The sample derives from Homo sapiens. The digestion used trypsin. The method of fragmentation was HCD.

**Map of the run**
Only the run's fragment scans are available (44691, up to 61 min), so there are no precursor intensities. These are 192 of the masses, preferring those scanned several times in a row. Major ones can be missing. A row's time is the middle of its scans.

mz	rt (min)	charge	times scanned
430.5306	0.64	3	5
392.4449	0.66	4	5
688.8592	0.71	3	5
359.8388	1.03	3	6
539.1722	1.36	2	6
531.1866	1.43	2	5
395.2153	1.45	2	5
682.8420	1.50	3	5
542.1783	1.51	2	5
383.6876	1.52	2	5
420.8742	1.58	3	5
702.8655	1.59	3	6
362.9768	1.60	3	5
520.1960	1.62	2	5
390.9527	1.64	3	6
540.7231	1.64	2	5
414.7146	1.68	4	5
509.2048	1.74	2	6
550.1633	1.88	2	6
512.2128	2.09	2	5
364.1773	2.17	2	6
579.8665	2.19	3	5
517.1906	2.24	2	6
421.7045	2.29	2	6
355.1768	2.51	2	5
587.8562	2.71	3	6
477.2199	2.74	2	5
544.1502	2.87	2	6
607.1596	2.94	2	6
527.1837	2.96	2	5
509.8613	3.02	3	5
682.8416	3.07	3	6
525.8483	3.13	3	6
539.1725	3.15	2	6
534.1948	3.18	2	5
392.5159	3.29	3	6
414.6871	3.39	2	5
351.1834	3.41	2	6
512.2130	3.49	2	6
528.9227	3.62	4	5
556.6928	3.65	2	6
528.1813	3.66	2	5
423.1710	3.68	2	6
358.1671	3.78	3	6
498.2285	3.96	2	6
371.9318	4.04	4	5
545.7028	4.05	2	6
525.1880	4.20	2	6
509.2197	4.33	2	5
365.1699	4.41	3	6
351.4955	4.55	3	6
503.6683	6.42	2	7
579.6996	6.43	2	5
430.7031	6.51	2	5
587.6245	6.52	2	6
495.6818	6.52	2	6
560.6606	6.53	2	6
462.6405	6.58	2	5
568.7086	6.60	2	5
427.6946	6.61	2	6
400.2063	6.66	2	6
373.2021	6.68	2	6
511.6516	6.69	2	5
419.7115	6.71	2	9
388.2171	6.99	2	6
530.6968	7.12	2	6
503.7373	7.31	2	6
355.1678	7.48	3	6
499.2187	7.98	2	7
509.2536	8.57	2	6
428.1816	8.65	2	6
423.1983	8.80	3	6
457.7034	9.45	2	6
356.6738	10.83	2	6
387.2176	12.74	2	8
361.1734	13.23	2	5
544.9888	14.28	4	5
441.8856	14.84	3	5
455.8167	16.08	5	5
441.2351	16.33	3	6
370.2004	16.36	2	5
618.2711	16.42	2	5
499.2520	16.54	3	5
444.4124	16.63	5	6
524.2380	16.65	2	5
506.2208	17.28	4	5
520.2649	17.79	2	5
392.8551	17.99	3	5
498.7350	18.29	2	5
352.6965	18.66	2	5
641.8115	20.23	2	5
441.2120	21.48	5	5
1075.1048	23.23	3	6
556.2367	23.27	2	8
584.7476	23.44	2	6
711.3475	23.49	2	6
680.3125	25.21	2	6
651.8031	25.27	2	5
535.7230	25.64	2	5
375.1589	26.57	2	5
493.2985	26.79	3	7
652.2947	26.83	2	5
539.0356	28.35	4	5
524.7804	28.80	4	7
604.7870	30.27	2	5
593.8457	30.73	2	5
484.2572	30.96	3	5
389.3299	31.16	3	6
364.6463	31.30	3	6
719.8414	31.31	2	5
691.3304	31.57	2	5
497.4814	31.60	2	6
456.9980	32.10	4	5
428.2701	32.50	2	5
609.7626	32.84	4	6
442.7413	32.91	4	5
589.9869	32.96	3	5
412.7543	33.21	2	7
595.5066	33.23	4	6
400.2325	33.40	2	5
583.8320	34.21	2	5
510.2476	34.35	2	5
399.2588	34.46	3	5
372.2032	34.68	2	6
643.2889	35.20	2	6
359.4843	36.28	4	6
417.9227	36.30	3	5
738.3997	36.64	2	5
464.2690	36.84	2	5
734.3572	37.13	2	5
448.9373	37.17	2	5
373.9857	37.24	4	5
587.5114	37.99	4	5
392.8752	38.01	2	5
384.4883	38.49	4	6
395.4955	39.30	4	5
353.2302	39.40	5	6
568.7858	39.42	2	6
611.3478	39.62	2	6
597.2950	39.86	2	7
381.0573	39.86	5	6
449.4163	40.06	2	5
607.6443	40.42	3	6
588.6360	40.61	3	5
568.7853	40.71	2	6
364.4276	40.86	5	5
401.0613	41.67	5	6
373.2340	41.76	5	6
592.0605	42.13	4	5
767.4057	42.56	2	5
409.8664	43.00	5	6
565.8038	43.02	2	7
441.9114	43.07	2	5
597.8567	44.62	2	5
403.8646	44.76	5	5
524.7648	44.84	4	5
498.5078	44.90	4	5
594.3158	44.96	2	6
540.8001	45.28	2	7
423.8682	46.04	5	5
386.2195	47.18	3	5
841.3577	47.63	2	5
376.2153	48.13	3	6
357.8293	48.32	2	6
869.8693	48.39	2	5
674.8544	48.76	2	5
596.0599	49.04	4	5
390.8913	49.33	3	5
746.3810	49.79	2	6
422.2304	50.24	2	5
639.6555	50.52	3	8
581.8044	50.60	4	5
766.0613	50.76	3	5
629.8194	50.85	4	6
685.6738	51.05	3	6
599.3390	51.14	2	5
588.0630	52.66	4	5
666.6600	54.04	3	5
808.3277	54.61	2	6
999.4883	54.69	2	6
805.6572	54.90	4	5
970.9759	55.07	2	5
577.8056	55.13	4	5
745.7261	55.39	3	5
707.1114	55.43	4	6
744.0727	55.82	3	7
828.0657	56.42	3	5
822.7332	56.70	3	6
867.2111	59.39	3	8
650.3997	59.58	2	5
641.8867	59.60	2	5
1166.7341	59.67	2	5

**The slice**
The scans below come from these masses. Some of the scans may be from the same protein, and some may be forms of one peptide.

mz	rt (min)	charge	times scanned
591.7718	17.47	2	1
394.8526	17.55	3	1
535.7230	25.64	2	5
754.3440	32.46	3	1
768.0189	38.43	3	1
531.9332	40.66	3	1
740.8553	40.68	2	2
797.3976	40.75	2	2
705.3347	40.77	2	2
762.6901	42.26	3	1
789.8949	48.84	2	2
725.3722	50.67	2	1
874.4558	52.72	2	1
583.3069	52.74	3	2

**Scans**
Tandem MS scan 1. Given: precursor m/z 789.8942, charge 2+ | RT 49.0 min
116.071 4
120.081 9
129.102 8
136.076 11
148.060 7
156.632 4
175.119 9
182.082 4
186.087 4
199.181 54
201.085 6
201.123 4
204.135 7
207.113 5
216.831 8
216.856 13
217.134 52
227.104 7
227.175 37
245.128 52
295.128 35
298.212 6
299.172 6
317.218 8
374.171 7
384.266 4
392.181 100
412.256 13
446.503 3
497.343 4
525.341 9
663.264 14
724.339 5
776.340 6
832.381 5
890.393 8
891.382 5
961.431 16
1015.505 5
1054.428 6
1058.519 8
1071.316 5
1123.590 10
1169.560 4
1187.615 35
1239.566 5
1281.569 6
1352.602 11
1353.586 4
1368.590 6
What each peak is: y3 at 392.181, a2 at 199.181, internal-PF at 245.128, internal-PF-28 at 217.134, b2 at 227.175, y2 at 295.128, b4 at 412.256, y11 at 1352.602, b5 at 525.341, immonium F at 120.081, internal-EP at 227.104, y3-18 at 374.171, y1 at 148.060, internal-LAN at 299.172, b3 at 298.212, y10 at 1281.569, y8 at 1054.428, y12-18^2 at 724.339, internal-AN at 186.087, a5 at 497.343
Possible identities: {"LLANLKEM(ox)EEPFE": "firm"}
Protein: Adenylosuccinate lyase (ADSL, P30566)

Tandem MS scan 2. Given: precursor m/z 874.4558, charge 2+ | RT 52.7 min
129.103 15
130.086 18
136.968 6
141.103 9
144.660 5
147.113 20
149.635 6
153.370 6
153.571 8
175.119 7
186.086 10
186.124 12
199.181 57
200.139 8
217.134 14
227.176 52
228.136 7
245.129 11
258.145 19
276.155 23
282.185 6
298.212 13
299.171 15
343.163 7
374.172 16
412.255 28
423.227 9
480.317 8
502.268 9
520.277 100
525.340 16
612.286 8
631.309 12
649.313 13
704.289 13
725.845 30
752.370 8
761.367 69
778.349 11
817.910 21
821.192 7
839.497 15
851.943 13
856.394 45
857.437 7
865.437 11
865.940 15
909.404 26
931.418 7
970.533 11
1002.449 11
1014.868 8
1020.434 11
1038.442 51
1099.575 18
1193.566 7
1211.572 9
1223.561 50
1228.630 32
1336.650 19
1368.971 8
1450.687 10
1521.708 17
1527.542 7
Against scan 1, this peptide measures about 169.12 Da heavier. Recurring here: scan 1's b2, b3, b4 and b5. Shifted by that mass: scan 1's y8 to 1223.561 (y9 here), y10 to 1450.687 (y11 here), y11 to 1521.708 (y12 here).
What each peak is: y4 at 520.277, y12^2 at 761.367, a2 at 199.181, b2 at 227.176, y8 at 1038.442, y9 at 1223.561, b10 at 1228.630, y11^2 at 725.845, b4 at 412.255, y7 at 909.404, y2 at 276.155, y13^2 at 817.910, y1 at 147.113, y2-18 at 258.145, y10 at 1336.650, b9 at 1099.575, y1-17 at 130.086, y12 at 1521.708, b5 at 525.340, internal-EPF at 374.172, internal-LAN at 299.171, y1-18 at 129.103, p-17^2 at 865.940, b7 at 839.497, internal-PF-28 at 217.134, y5 at 649.313, b3 at 298.212, y5-18 at 631.309, internal-PF at 245.129, p-18^2 at 865.437, b8 at 970.533, y8-18 at 1020.434, internal-AN at 186.086, y11 at 1450.687, y3 at 423.227, y4-18 at 502.268, y12-18^2 at 752.370, y9^2 at 612.286, internal-NL-28 at 200.139, internal-NL at 228.136
Possible identities: {"LLANLK(cam)EMEEPFEK": "good"}
Protein: Adenylosuccinate lyase (ADSL, P30566)

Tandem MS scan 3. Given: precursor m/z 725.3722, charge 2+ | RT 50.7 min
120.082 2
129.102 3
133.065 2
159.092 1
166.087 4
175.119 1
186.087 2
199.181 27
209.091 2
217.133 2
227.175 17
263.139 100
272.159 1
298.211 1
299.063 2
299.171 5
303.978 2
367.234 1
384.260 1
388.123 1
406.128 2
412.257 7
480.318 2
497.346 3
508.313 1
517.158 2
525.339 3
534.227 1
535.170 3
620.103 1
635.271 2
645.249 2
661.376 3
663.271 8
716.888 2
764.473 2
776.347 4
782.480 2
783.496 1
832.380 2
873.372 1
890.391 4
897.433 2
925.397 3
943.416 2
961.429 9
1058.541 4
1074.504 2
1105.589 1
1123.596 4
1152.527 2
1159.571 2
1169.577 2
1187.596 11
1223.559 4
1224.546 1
Against scan 1, the neutral mass is about 129.04 Da lighter. Shared peaks include that scan's b2, b3, b4 and b5. Moved by the same mass: scan 1's y2 to 166.087 (y1 here), y3 to 263.139 (y2 here), y8 to 925.397 (y7 here), y10 to 1152.527 (y9 here), y11 to 1223.559 (y10 here).
What each peak is: y2 at 263.139, a2 at 199.181, b2 at 227.175, b10 at 1187.596, b4 at 412.257, internal-LAN at 299.171, b10-64 at 1123.596, y1 at 166.087, y10 at 1223.559, b9 at 1058.541, b5 at 525.339, internal-EM(ox)EE at 535.170, y7 at 925.397, a5 at 497.346, b7 at 782.480, immonium F at 120.082, b10-18 at 1169.577, internal-EM(ox)E at 406.128, y9 at 1152.527, internal-AN at 186.087, b7-18 at 764.473, y10-64 at 1159.571, b5-17 at 508.313, a4 at 384.260, b3 at 298.211
Possible identities: {"LLANLKEM(ox)EEPF": "firm"}
Protein: Adenylosuccinate lyase (ADSL, P30566)

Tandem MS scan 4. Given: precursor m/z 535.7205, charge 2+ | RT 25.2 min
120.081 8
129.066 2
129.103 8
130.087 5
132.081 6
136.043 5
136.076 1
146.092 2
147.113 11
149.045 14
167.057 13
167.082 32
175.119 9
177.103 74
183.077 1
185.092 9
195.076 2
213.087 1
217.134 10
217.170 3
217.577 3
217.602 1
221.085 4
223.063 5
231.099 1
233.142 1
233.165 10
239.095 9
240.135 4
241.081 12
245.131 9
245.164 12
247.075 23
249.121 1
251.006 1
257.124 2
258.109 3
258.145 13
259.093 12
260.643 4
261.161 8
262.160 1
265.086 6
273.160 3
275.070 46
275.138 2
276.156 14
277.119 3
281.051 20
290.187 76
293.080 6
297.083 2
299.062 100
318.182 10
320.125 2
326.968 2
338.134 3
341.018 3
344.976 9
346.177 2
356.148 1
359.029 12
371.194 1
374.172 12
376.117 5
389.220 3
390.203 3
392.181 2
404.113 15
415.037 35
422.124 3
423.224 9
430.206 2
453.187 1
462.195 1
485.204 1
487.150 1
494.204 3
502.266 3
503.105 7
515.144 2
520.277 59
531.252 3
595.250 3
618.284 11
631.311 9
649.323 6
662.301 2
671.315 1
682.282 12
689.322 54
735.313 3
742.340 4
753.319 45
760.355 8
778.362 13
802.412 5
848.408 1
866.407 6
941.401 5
Against scan 2, the neutral mass is about 677.47 Da lighter. Recurring here: that scan's y1, y2, y3, y4 and y5.
What each peak is: y4 at 520.277, b2-18 at 275.070, b3-18 at 404.113, y2 at 276.156, y2-18 at 258.145, y6 at 778.362, internal-EPF at 374.172, y1 at 147.113, y5-18 at 631.311, y3 at 423.224, immonium F at 120.081, y6-18 at 760.355, y1-18 at 129.103, b2 at 293.080, a2 at 265.086, y5 at 649.323, y1-17 at 130.087, y7 at 941.401, y4^2 at 260.643, y4-18 at 502.266, internal-EEP-18 at 338.134, b3 at 422.124, internal-EEP at 356.148, y7-18^2 at 462.195
Possible identities: {"EM(diox)EEPFEK": "good"}
Protein: Adenylosuccinate lyase (ADSL, P30566)

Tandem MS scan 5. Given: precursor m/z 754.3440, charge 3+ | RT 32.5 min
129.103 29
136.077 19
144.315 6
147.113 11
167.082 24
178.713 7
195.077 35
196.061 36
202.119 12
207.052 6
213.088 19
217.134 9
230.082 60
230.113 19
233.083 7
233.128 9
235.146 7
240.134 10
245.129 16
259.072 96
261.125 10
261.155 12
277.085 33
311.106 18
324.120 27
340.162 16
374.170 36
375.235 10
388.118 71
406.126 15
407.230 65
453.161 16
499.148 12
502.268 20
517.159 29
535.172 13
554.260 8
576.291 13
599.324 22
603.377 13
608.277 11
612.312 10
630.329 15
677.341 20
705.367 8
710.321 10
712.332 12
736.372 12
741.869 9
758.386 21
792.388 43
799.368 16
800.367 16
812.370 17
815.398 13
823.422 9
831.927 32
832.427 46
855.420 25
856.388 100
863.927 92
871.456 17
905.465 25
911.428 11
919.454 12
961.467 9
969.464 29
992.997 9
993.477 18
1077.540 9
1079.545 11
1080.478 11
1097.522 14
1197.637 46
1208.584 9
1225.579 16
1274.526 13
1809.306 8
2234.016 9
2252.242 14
What each peak is: y8 at 856.388, b2-18 at 259.072, y15^2 at 863.927, b3-18 at 388.118, y3 at 407.230, y15-64^2+i at 832.427, y8-64 at 792.388, internal-EPF at 374.170, b2 at 277.085, y15-64^2 at 831.927, y9 at 969.464, b4-18 at 517.159, y1-18 at 129.103, y15-17^2 at 855.420, y9-64 at 905.465, internal-PFEKQQ at 758.386, internal-PFEK at 502.268, y12^2 at 677.341, b2-64 at 213.088, immonium Y at 136.077, y7+i at 800.367, y7 at 799.368, y11 at 1225.579, internal-PF at 245.129, b3 at 406.126, y10 at 1097.522, b10-18 at 1274.526, b4 at 535.172, y14^2 at 815.398, y6 at 712.332, y16-18^2 at 919.454, y1 at 147.113, y5-17 at 608.277, internal-PY at 261.125, internal-PF-28 at 217.134, internal-PY-28 at 233.128, y11-17 at 1208.584, y13^2 at 741.869, y4 at 554.260
Possible identities: {"EM(ox)EEPFEKQQIGSSAM(ox)PYK": "firm"}
Protein: Adenylosuccinate lyase (ADSL, P30566)

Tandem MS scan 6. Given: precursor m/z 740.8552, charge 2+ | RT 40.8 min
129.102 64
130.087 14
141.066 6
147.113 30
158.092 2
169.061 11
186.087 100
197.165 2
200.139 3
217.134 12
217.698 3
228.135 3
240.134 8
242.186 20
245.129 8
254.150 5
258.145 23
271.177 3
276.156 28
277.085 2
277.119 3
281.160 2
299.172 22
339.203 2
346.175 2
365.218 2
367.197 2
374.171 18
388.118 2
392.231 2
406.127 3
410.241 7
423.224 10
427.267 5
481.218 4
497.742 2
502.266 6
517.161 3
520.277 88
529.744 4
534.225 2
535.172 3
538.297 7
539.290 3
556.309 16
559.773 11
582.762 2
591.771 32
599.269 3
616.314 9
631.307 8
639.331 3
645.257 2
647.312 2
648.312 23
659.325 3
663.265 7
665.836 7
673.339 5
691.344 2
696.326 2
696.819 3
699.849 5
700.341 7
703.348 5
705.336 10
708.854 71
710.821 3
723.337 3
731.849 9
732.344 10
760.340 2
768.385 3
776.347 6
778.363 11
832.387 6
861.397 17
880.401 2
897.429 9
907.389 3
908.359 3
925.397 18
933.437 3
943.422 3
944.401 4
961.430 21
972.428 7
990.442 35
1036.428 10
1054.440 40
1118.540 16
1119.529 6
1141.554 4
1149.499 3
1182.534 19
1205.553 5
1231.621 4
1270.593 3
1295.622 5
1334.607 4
Compared with scan 2, this peptide measures about 267.20 Da lighter. Shared peaks include scan 2's y1, y2, y3 and y4. Moved by the same mass: scan 2's b8 to 703.348 (b6 here), b9 to 832.387 (b7 here), b10 to 961.430 (b8 here).
What each peak is: b2 at 186.087, y4 at 520.277, p-64^2 at 708.854, y1-18 at 129.102, y8 at 1054.440, y8-64 at 990.442, y9^2 at 591.771, y1 at 147.113, y2 at 276.156, y10^2 at 648.312, y2-18 at 258.145, b3 at 299.172, b8 at 961.430, internal-LK at 242.186, y9 at 1182.534, y7 at 925.397, internal-EPF at 374.171, y7-64 at 861.397, y9-64 at 1118.540, b5 at 556.309, y1-17 at 130.087, internal-PF-28 at 217.134, y6 at 778.363, y9-64^2 at 559.773, b2-17 at 169.061, p-17^2 at 732.344, y3 at 423.224, y11^2 at 705.336, y8-18 at 1036.428, p-18^2 at 731.849, b8-64 at 897.429, y10-64^2 at 616.314, internal-PF at 245.129, y5-18 at 631.307, b4-17 at 410.241, b5-18 at 538.297, b7 at 832.387, y4-18 at 502.266, y11-64^2 at 673.339, b6 at 703.348, b4 at 427.267, b10 at 1205.553, y10 at 1295.622, y10-64 at 1231.621, b8-17 at 944.401, b9^2 at 529.744, b10-64 at 1141.554, b8^2 at 481.218, b8-18 at 943.422, a3 at 271.177, b7-64 at 768.385, b11-64 at 1270.593, internal-NL-28 at 200.139, internal-FE at 277.119, internal-EM(ox)E at 406.127, internal-EM(ox)EE at 535.172, y7-18 at 907.389, a8 at 933.437, y11-17^2 at 696.819, internal-NL at 228.135, a2 at 158.092, y9-18^2 at 582.762, internal-EM(ox) at 277.085, b3-18 at 281.160, internal-EM(ox)E-18 at 388.118, internal-KEM(ox)E at 534.225, y11-18^2 at 696.326
Possible identities: {"ANLKEM(ox)EEPFEK": "firm"}
Protein: Adenylosuccinate lyase (ADSL, P30566)

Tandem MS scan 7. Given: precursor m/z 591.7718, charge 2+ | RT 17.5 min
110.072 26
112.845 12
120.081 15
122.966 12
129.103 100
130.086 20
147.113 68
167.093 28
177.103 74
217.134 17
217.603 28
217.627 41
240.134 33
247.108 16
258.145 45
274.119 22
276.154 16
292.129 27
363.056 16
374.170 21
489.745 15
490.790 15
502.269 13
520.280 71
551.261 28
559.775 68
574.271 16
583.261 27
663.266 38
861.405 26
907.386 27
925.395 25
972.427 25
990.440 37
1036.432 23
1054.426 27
Compared with scan 6, the neutral mass is about 298.17 Da lighter. The peaks in common include scan 6's y1, y2, y4 and y7. Shifted by that mass: that scan's b5 to 258.145 (b2 here), b8 to 663.266 (b5 here), b10 to 907.386 (b7 here).
What each peak is: y1-18 at 129.103, y4 at 520.280, y1 at 147.113, p-64^2 at 559.775, b2 at 258.145, b5 at 663.266, y8-64 at 990.440, b2-18 at 240.134, p-17^2 at 583.261, b7 at 907.386, y7-64 at 861.405, y7 at 925.395, b8-64 at 972.427, b8 at 1036.432, internal-EPF at 374.170, y1-17 at 130.086, y2 at 276.154, immonium F at 120.081, y4-18 at 502.269
Possible identities: {"KEM(ox)EEPFEK": "firm"}
Protein: Adenylosuccinate lyase (ADSL, P30566)

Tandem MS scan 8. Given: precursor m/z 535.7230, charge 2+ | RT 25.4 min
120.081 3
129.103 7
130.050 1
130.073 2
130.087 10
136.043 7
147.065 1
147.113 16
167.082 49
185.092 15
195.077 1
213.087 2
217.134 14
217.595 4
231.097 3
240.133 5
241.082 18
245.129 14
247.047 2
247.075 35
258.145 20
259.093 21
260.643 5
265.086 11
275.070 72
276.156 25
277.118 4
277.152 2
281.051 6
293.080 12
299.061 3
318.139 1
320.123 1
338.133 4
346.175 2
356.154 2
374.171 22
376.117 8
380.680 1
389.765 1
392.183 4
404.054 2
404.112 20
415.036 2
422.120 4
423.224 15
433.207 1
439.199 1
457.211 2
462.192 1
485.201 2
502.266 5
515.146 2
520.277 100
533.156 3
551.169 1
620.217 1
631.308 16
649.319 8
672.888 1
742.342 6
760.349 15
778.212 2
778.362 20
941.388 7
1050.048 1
Same precursor as scan 4 and at about the same time. The peaks in common include that scan's y1, y2, y3, y4, y4^2, y5, y6 and y7.
What each peak is: y4 at 520.277, b2-18 at 275.070, y2 at 276.156, internal-EPF at 374.171, internal-EE at 259.093, b3-18 at 404.112, y2-18 at 258.145, y6 at 778.362, internal-EE-18 at 241.082, y5-18 at 631.308, y1 at 147.113, y6-18 at 760.349, y3 at 423.224, internal-PF at 245.129, internal-PF-28 at 217.134, b2 at 293.080, a2 at 265.086, y1-17 at 130.087, y5 at 649.319, y1-18 at 129.103, y7 at 941.388, y4-18 at 502.266, y4^2 at 260.643, internal-FE at 277.118, b3 at 422.120, immonium F at 120.081, internal-EE-28 at 231.097, b4-18 at 533.156, y6-18^2 at 380.680, y7-18^2 at 462.192, b4 at 551.169
Possible identities: {"EM(diox)EEPFEK": "good"}
Protein: Adenylosuccinate lyase (ADSL, P30566)

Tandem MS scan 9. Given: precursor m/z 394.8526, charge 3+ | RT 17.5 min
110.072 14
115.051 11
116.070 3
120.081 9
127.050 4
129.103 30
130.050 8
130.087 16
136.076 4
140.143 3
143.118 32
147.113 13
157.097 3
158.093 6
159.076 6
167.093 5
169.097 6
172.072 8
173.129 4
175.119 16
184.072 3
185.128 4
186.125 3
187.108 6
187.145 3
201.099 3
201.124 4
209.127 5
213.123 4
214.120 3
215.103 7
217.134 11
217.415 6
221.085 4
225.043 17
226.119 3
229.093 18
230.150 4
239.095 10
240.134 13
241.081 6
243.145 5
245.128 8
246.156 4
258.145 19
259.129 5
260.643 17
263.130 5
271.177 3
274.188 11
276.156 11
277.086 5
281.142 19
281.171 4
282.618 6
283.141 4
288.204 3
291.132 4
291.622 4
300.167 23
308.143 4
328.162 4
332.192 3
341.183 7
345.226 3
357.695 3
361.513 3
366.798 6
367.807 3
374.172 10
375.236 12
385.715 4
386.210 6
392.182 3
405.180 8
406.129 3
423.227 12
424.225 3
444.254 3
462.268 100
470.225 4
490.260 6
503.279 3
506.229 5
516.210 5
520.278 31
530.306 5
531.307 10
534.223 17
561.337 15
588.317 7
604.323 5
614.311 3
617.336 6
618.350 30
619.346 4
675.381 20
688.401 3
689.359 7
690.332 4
Same neutral mass as scan 7, at another charge and at about the same time. The peaks in common include scan 7's b2, y1, y2 and y4.
What each peak is: y4 at 520.278, y1-18 at 129.103, b2 at 258.145, b4 at 534.223, y4^2 at 260.643, y1-17 at 130.087, y1 at 147.113, b2-18 at 240.134, y3 at 423.227, y2 at 276.156, internal-EPF at 374.172, immonium F at 120.081, b3 at 405.180, b3-64 at 341.183, a4 at 506.229, y2-17 at 259.129, b4-18 at 516.210, b4-64 at 470.225, a2 at 230.150, internal-EM(ox)E at 406.129
Possible identities: {"KEM(ox)EEPFEK": "firm"}
Protein: Adenylosuccinate lyase (ADSL, P30566)

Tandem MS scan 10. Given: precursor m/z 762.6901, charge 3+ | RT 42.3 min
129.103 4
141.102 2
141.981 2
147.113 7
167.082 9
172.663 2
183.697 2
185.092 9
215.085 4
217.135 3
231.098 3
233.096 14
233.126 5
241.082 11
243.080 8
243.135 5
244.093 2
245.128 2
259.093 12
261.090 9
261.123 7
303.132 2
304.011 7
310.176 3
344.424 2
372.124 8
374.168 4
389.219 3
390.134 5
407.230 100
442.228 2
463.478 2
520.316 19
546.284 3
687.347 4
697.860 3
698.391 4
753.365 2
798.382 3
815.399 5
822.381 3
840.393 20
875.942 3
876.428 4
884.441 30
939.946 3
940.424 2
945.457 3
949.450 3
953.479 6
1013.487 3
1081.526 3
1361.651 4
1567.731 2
What each peak is: y3 at 407.230, y15^2 at 884.441, y8 at 840.393, a2 at 233.096, internal-EE at 259.093, internal-EE-18 at 241.082, b2 at 261.090, b2-18 at 243.080, b3-18 at 372.124, y1 at 147.113, y4-17^2 at 261.123, y9 at 953.479, b3 at 390.134, y1-18 at 129.103, internal-PFEK(cam)Q at 687.347, y17^2 at 1013.487, y2 at 310.176, y10 at 1081.526, internal-PF-28 at 217.135, y12^2 at 697.860, y3-18 at 389.219, y8-18 at 822.381, internal-EE-28 at 231.098, b16^2 at 940.424, internal-GSSA at 303.132, internal-PF at 245.128
Possible identities: {"EMEEPFEK(cam)QQIGSSAMPYK": "fair"}
Protein: Adenylosuccinate lyase (ADSL, P30566), if the peptide is right

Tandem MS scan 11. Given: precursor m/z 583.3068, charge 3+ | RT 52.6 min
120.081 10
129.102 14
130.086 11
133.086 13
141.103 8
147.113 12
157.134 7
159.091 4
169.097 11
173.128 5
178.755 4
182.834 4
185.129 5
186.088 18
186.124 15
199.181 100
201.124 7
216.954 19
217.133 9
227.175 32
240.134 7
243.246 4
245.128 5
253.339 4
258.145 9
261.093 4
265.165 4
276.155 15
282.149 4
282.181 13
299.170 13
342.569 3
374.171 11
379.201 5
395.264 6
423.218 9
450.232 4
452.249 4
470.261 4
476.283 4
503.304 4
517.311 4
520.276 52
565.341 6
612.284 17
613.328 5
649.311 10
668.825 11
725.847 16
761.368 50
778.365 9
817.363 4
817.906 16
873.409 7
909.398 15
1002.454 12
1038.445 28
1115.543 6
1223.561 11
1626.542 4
The same neutral mass as scan 2, at another charge and at about the same time. Recurring here: scan 2's y4, y7, y8, y9, y9^2, y11^2, y12^2 and y13^2.
What each peak is: a2 at 199.181, y4 at 520.276, y12^2 at 761.368, b2 at 227.175, y8 at 1038.445, internal-AN at 186.088, y9^2 at 612.284, y11^2 at 725.847, y13^2 at 817.906, y2 at 276.155, y7 at 909.398, y1-18 at 129.102, internal-LAN at 299.170, y1 at 147.113, internal-EPF at 374.171, y10^2 at 668.825, y9 at 1223.561, y1-17 at 130.086, immonium F at 120.081, y2-18 at 258.145, internal-PF-28 at 217.133, y6 at 778.365, internal-LA-28 at 157.134, internal-PF at 245.128, internal-LA at 185.129
Possible identities: {"LLANLK(cam)EMEEPFEK": "good"}
Protein: Adenylosuccinate lyase (ADSL, P30566)

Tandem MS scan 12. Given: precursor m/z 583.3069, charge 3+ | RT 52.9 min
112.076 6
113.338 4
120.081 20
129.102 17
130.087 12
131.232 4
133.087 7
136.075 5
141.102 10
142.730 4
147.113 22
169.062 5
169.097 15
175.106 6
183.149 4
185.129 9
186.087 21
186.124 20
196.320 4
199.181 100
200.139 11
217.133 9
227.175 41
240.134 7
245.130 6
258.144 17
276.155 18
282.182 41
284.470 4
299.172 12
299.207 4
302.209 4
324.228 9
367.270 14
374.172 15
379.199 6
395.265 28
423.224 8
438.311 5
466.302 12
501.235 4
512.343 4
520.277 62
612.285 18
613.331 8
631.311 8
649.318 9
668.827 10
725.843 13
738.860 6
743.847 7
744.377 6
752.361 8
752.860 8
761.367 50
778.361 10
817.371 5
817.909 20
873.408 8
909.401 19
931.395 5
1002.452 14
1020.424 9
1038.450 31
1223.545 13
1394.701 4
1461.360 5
The same precursor as scan 11 and at about the same time. Shared peaks include scan 11's y6, y7, y8, y9^2, y10^2, y11^2, y12^2 and y13^2.
What each peak is: a2 at 199.181, y4 at 520.277, y12^2 at 761.367, b2 at 227.175, y8 at 1038.450, y1 at 147.113, internal-AN at 186.087, y13^2 at 817.909, immonium F at 120.081, y7 at 909.401, y2 at 276.155, y9^2 at 612.285, y1-18 at 129.102, y2-18 at 258.144, internal-EPF at 374.172, y11^2 at 725.843, internal-LAN at 299.172, y1-17 at 130.087, y6 at 778.361, y10^2 at 668.827, y5 at 649.318, internal-PF-28 at 217.133, internal-LA at 185.129, y12-17^2 at 752.860, y12-18^2 at 752.361, y5-18 at 631.311, y3 at 423.224, internal-PF at 245.130, internal-LK(cam) at 299.207
Possible identities: {"LLANLK(cam)EMEEPFEK": "good"}
Protein: Adenylosuccinate lyase (ADSL, P30566)

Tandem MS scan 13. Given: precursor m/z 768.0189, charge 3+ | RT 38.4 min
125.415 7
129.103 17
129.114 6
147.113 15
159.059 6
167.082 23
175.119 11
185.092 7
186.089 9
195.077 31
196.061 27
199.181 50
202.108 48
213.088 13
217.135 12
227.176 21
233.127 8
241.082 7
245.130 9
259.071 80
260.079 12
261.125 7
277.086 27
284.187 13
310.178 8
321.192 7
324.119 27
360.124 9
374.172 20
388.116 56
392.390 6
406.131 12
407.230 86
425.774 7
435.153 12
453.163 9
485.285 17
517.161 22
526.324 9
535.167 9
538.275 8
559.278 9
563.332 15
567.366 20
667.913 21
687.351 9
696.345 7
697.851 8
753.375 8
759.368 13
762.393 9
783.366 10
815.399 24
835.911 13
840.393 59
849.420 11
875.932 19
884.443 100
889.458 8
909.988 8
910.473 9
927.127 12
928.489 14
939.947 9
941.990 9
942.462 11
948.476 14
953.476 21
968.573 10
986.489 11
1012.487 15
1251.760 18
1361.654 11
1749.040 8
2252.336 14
Relative to scan 5, the neutral mass is about 41.02 Da heavier. The peaks in common include scan 5's b2, b3, b4, y1 and y3. Shifted by that mass, divided by the ion's charge: scan 5's y7 to 840.393 (y8 here), y12^2 to 697.851, y13^2 to 762.393, y14^2 to 835.911, y15^2 to 884.443.
What each peak is: y15^2 at 884.443, y3 at 407.230, b2-18 at 259.071, y8 at 840.393, b3-18 at 388.116, b2 at 277.086, b4-18 at 517.161, y9 at 953.476, internal-EPF at 374.172, y15-17^2 at 875.932, y1-18 at 129.103, y1 at 147.113, y14^2 at 835.911, b2-64 at 213.088, b3 at 406.131, internal-PF-28 at 217.135, y7 at 783.366, y13^2 at 762.393, internal-PFEK(cam)Q at 687.351, y16-18^2 at 939.947, b4 at 535.167, internal-PF at 245.130, y4 at 538.275, y13-18^2 at 753.375, y2 at 310.178, y12^2 at 697.851, y6 at 696.345, y4-17^2 at 261.125
Possible identities: {"EM(ox)EEPFEK(cam)QQIGSSAMPYK": "tentative", "EM(ox)EEPFE(cam)KQQIGSSAMPYK": "speculative"}
These differ only in where the modification sits.
Protein: Adenylosuccinate lyase (ADSL, P30566), if the peptide is right

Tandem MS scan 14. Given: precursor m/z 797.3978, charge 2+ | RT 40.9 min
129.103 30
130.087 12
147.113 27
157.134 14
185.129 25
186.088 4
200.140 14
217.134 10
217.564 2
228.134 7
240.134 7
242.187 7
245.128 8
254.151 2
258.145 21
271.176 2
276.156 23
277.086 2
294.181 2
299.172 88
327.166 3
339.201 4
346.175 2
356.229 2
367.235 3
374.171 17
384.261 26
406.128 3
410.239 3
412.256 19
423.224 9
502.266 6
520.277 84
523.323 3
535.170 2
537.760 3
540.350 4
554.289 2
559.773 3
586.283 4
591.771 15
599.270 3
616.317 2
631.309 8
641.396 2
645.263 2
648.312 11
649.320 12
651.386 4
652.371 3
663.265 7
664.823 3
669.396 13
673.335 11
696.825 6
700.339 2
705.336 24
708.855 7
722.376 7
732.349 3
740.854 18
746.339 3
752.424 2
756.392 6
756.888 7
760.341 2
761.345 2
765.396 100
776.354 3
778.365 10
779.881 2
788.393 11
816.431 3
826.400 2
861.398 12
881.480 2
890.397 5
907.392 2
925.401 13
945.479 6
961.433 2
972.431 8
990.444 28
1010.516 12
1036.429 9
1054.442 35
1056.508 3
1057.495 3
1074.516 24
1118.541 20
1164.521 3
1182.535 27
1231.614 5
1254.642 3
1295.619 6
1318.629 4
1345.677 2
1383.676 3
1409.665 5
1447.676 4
Relative to scan 6, the neutral mass is about 113.09 Da heavier. The peaks in common include scan 6's y6, y7, y8, y9, y9^2, y10, y10^2 and y11^2. Shifted by that mass: scan 6's b2 to 299.172 (b3 here), b3 to 412.256 (b4 here), b4 to 540.350 (b5 here), b5 to 669.396 (b6 here), b6 to 816.431 (b7 here).
What each peak is: p-64^2 at 765.396, b3 at 299.172, y4 at 520.277, y8 at 1054.442, y1-18 at 129.103, y8-64 at 990.444, y1 at 147.113, y9 at 1182.535, a4 at 384.261, b2 at 185.129, b9 at 1074.516, y11^2 at 705.336, y2 at 276.156, y2-18 at 258.145, y9-64 at 1118.541, b4 at 412.256, y12^2 at 740.854, internal-EPF at 374.171, y9^2 at 591.771, a2 at 157.134, internal-NL-28 at 200.140, b6 at 669.396, y7 at 925.401, y7-64 at 861.398, y5 at 649.320, y1-17 at 130.087, b9-64 at 1010.516, y11-64^2 at 673.335, y10^2 at 648.312, p-18^2 at 788.393, internal-PF-28 at 217.134, y6 at 778.365, y8-18 at 1036.429, y3 at 423.224, y5-18 at 631.309, internal-PF at 245.128, internal-LK at 242.187, internal-NL at 228.134, y12-64^2 at 708.855, y10 at 1295.619, b8 at 945.479, y4-18 at 502.266, y11-17^2 at 696.825, y10-64 at 1231.614, y11 at 1409.665, internal-AN at 186.088, b11 at 1318.629, b6-18 at 651.386, b12 at 1447.676, b10^2 at 586.283, b5 at 540.350, b11-64 at 1254.642, b7 at 816.431, b9-18 at 1056.508, b12-64 at 1383.676, b9-17 at 1057.495, b5-17 at 523.323, y9-18 at 1164.521, y9-64^2 at 559.773, b9^2 at 537.760, internal-EM(ox)E at 406.128, b6-17 at 652.371, y10-64^2 at 616.317, a3 at 271.176, internal-NLK at 356.229, y7-18 at 907.392, internal-EM(ox)EE at 535.170, a6 at 641.396, internal-EM(ox) at 277.086
Possible identities: {"LANLKEM(ox)EEPFEK": "firm"}
Protein: Adenylosuccinate lyase (ADSL, P30566)

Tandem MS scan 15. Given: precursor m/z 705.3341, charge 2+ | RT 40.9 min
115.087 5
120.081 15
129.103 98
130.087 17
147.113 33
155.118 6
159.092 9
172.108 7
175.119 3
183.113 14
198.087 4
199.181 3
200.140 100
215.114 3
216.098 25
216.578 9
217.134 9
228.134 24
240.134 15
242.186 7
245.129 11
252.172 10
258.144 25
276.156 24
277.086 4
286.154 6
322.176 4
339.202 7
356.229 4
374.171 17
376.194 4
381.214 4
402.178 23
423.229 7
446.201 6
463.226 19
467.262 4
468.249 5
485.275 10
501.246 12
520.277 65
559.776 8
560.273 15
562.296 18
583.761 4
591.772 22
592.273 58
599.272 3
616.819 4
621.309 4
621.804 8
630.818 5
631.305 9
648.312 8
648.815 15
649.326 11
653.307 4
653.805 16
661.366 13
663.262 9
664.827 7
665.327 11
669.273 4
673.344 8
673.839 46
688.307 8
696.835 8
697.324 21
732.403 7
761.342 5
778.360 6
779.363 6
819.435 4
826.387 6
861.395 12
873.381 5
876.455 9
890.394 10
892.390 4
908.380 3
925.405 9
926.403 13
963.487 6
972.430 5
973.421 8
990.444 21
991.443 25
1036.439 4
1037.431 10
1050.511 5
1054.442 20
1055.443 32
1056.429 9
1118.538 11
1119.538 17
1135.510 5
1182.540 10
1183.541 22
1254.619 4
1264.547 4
Relative to scan 6, this peptide measures about 71.04 Da lighter. Shared peaks include scan 6's y3, y4, y6, y7, y8, y9, y9^2 and y10^2. Shifted by that mass: that scan's b3 to 228.134 (b2 here), b4 to 356.229 (b3 here), b5 to 485.275 (b4 here), b7 to 761.342 (b6 here), b8 to 890.394 (b7 here).
What each peak is: a2 at 200.140, y1-18 at 129.103, y4 at 520.277, y1 at 147.113, y8-64+i at 991.443, y2-18 at 258.144, b2 at 228.134, y2 at 276.156, y9^2 at 591.772, y8-64 at 990.444, y8 at 1054.442, y1-17 at 130.087, internal-EPF at 374.171, immonium F at 120.081, y7-64 at 861.395, y5 at 649.326, y9-64 at 1118.538, b4 at 485.275, y9 at 1182.540, y8-17 at 1037.431, b7 at 890.394, y7 at 925.405, y5-18 at 631.305, y9-64^2 at 559.776, p-17^2 at 696.835, y10^2 at 648.312, y3 at 423.229, b3-17 at 339.202, y6 at 778.360, b4-17 at 468.249, b7-17 at 873.381, b6 at 761.342, y8-18 at 1036.439, b3 at 356.229, b4-18 at 467.262, y7-17 at 908.380
Possible identities: {"NLKEM(ox)EEPFEK": "firm"}
Protein: Adenylosuccinate lyase (ADSL, P30566)

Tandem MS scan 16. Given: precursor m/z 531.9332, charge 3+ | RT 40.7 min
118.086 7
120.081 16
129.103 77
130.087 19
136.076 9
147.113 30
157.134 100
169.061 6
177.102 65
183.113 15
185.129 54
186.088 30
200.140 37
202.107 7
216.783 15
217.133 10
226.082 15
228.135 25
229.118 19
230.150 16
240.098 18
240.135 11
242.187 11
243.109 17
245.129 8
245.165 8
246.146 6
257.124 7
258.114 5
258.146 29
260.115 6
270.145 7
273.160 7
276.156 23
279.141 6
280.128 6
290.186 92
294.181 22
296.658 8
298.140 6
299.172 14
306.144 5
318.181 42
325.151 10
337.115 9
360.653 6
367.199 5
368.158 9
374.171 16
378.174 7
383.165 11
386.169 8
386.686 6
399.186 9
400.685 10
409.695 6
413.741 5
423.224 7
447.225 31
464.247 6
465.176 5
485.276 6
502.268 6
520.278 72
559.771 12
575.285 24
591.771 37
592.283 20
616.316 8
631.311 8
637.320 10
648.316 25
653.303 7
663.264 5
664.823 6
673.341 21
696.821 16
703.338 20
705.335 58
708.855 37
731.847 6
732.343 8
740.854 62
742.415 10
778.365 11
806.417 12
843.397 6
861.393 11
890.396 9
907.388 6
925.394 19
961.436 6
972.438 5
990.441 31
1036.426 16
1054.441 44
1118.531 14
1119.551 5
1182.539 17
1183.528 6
The same neutral mass as scan 14, at another charge and at about the same time. Recurring here: scan 14's y6, y7, y8, y9, y9^2, y10^2, y11^2 and y12^2.
What each peak is: a2 at 157.134, y1-18 at 129.103, y4 at 520.278, y12^2 at 740.854, y11^2 at 705.335, b2 at 185.129, y8 at 1054.441, y9^2 at 591.771, y12-64^2 at 708.855, y8-64 at 990.441, y1 at 147.113, y2-18 at 258.146, y10^2 at 648.316, y2 at 276.156, y11-64^2 at 673.341, y7 at 925.394, y1-17 at 130.087, y9 at 1182.539, immonium F at 120.081, internal-EPF at 374.171, y8-18 at 1036.426, y11-17^2 at 696.821, b3 at 299.172, y9-64 at 1118.531, y9-64^2 at 559.771, y6 at 778.365, y12-17^2 at 732.343, y5-18 at 631.311, y10-64^2 at 616.316, y3 at 423.224, internal-NLKE at 485.276, y12-18^2 at 731.847, y4-18 at 502.268, y7-18 at 907.388
Possible identities: {"LANLKEM(ox)EEPFEK": "firm"}
Protein: Adenylosuccinate lyase (ADSL, P30566)

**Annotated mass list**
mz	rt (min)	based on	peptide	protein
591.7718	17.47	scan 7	KEM(ox)EEPFEK	ADSL
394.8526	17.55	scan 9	KEM(ox)EEPFEK	ADSL
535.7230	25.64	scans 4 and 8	EM(diox)EEPFEK	ADSL
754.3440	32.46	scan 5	EM(ox)EEPFEKQQIGSSAM(ox)PYK	ADSL
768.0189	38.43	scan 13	EM(ox)EEPFEK(cam)QQIGSSAMPYK (uncertain)	ADSL, if the peptide is right
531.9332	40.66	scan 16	LANLKEM(ox)EEPFEK	ADSL
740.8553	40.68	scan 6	ANLKEM(ox)EEPFEK	ADSL
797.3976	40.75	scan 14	LANLKEM(ox)EEPFEK	ADSL
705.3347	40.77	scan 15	NLKEM(ox)EEPFEK	ADSL
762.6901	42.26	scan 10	EMEEPFEK(cam)QQIGSSAMPYK (uncertain)	ADSL, if the peptide is right
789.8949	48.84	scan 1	LLANLKEM(ox)EEPFE	ADSL
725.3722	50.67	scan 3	LLANLKEM(ox)EEPF	ADSL
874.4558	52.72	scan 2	LLANLK(cam)EMEEPFEK	ADSL
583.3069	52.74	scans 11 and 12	LLANLK(cam)EMEEPFEK	ADSL

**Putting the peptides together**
- Scans 1, 2, 3, 4, 5, 6, 7, 8, 9, 11, 12, 14, 15 and 16: 9 peptides of Adenylosuccinate lyase (ADSL, P30566). These scans cover residues 271-295 of its 484 residues. Scans 10 and 13 may belong here too.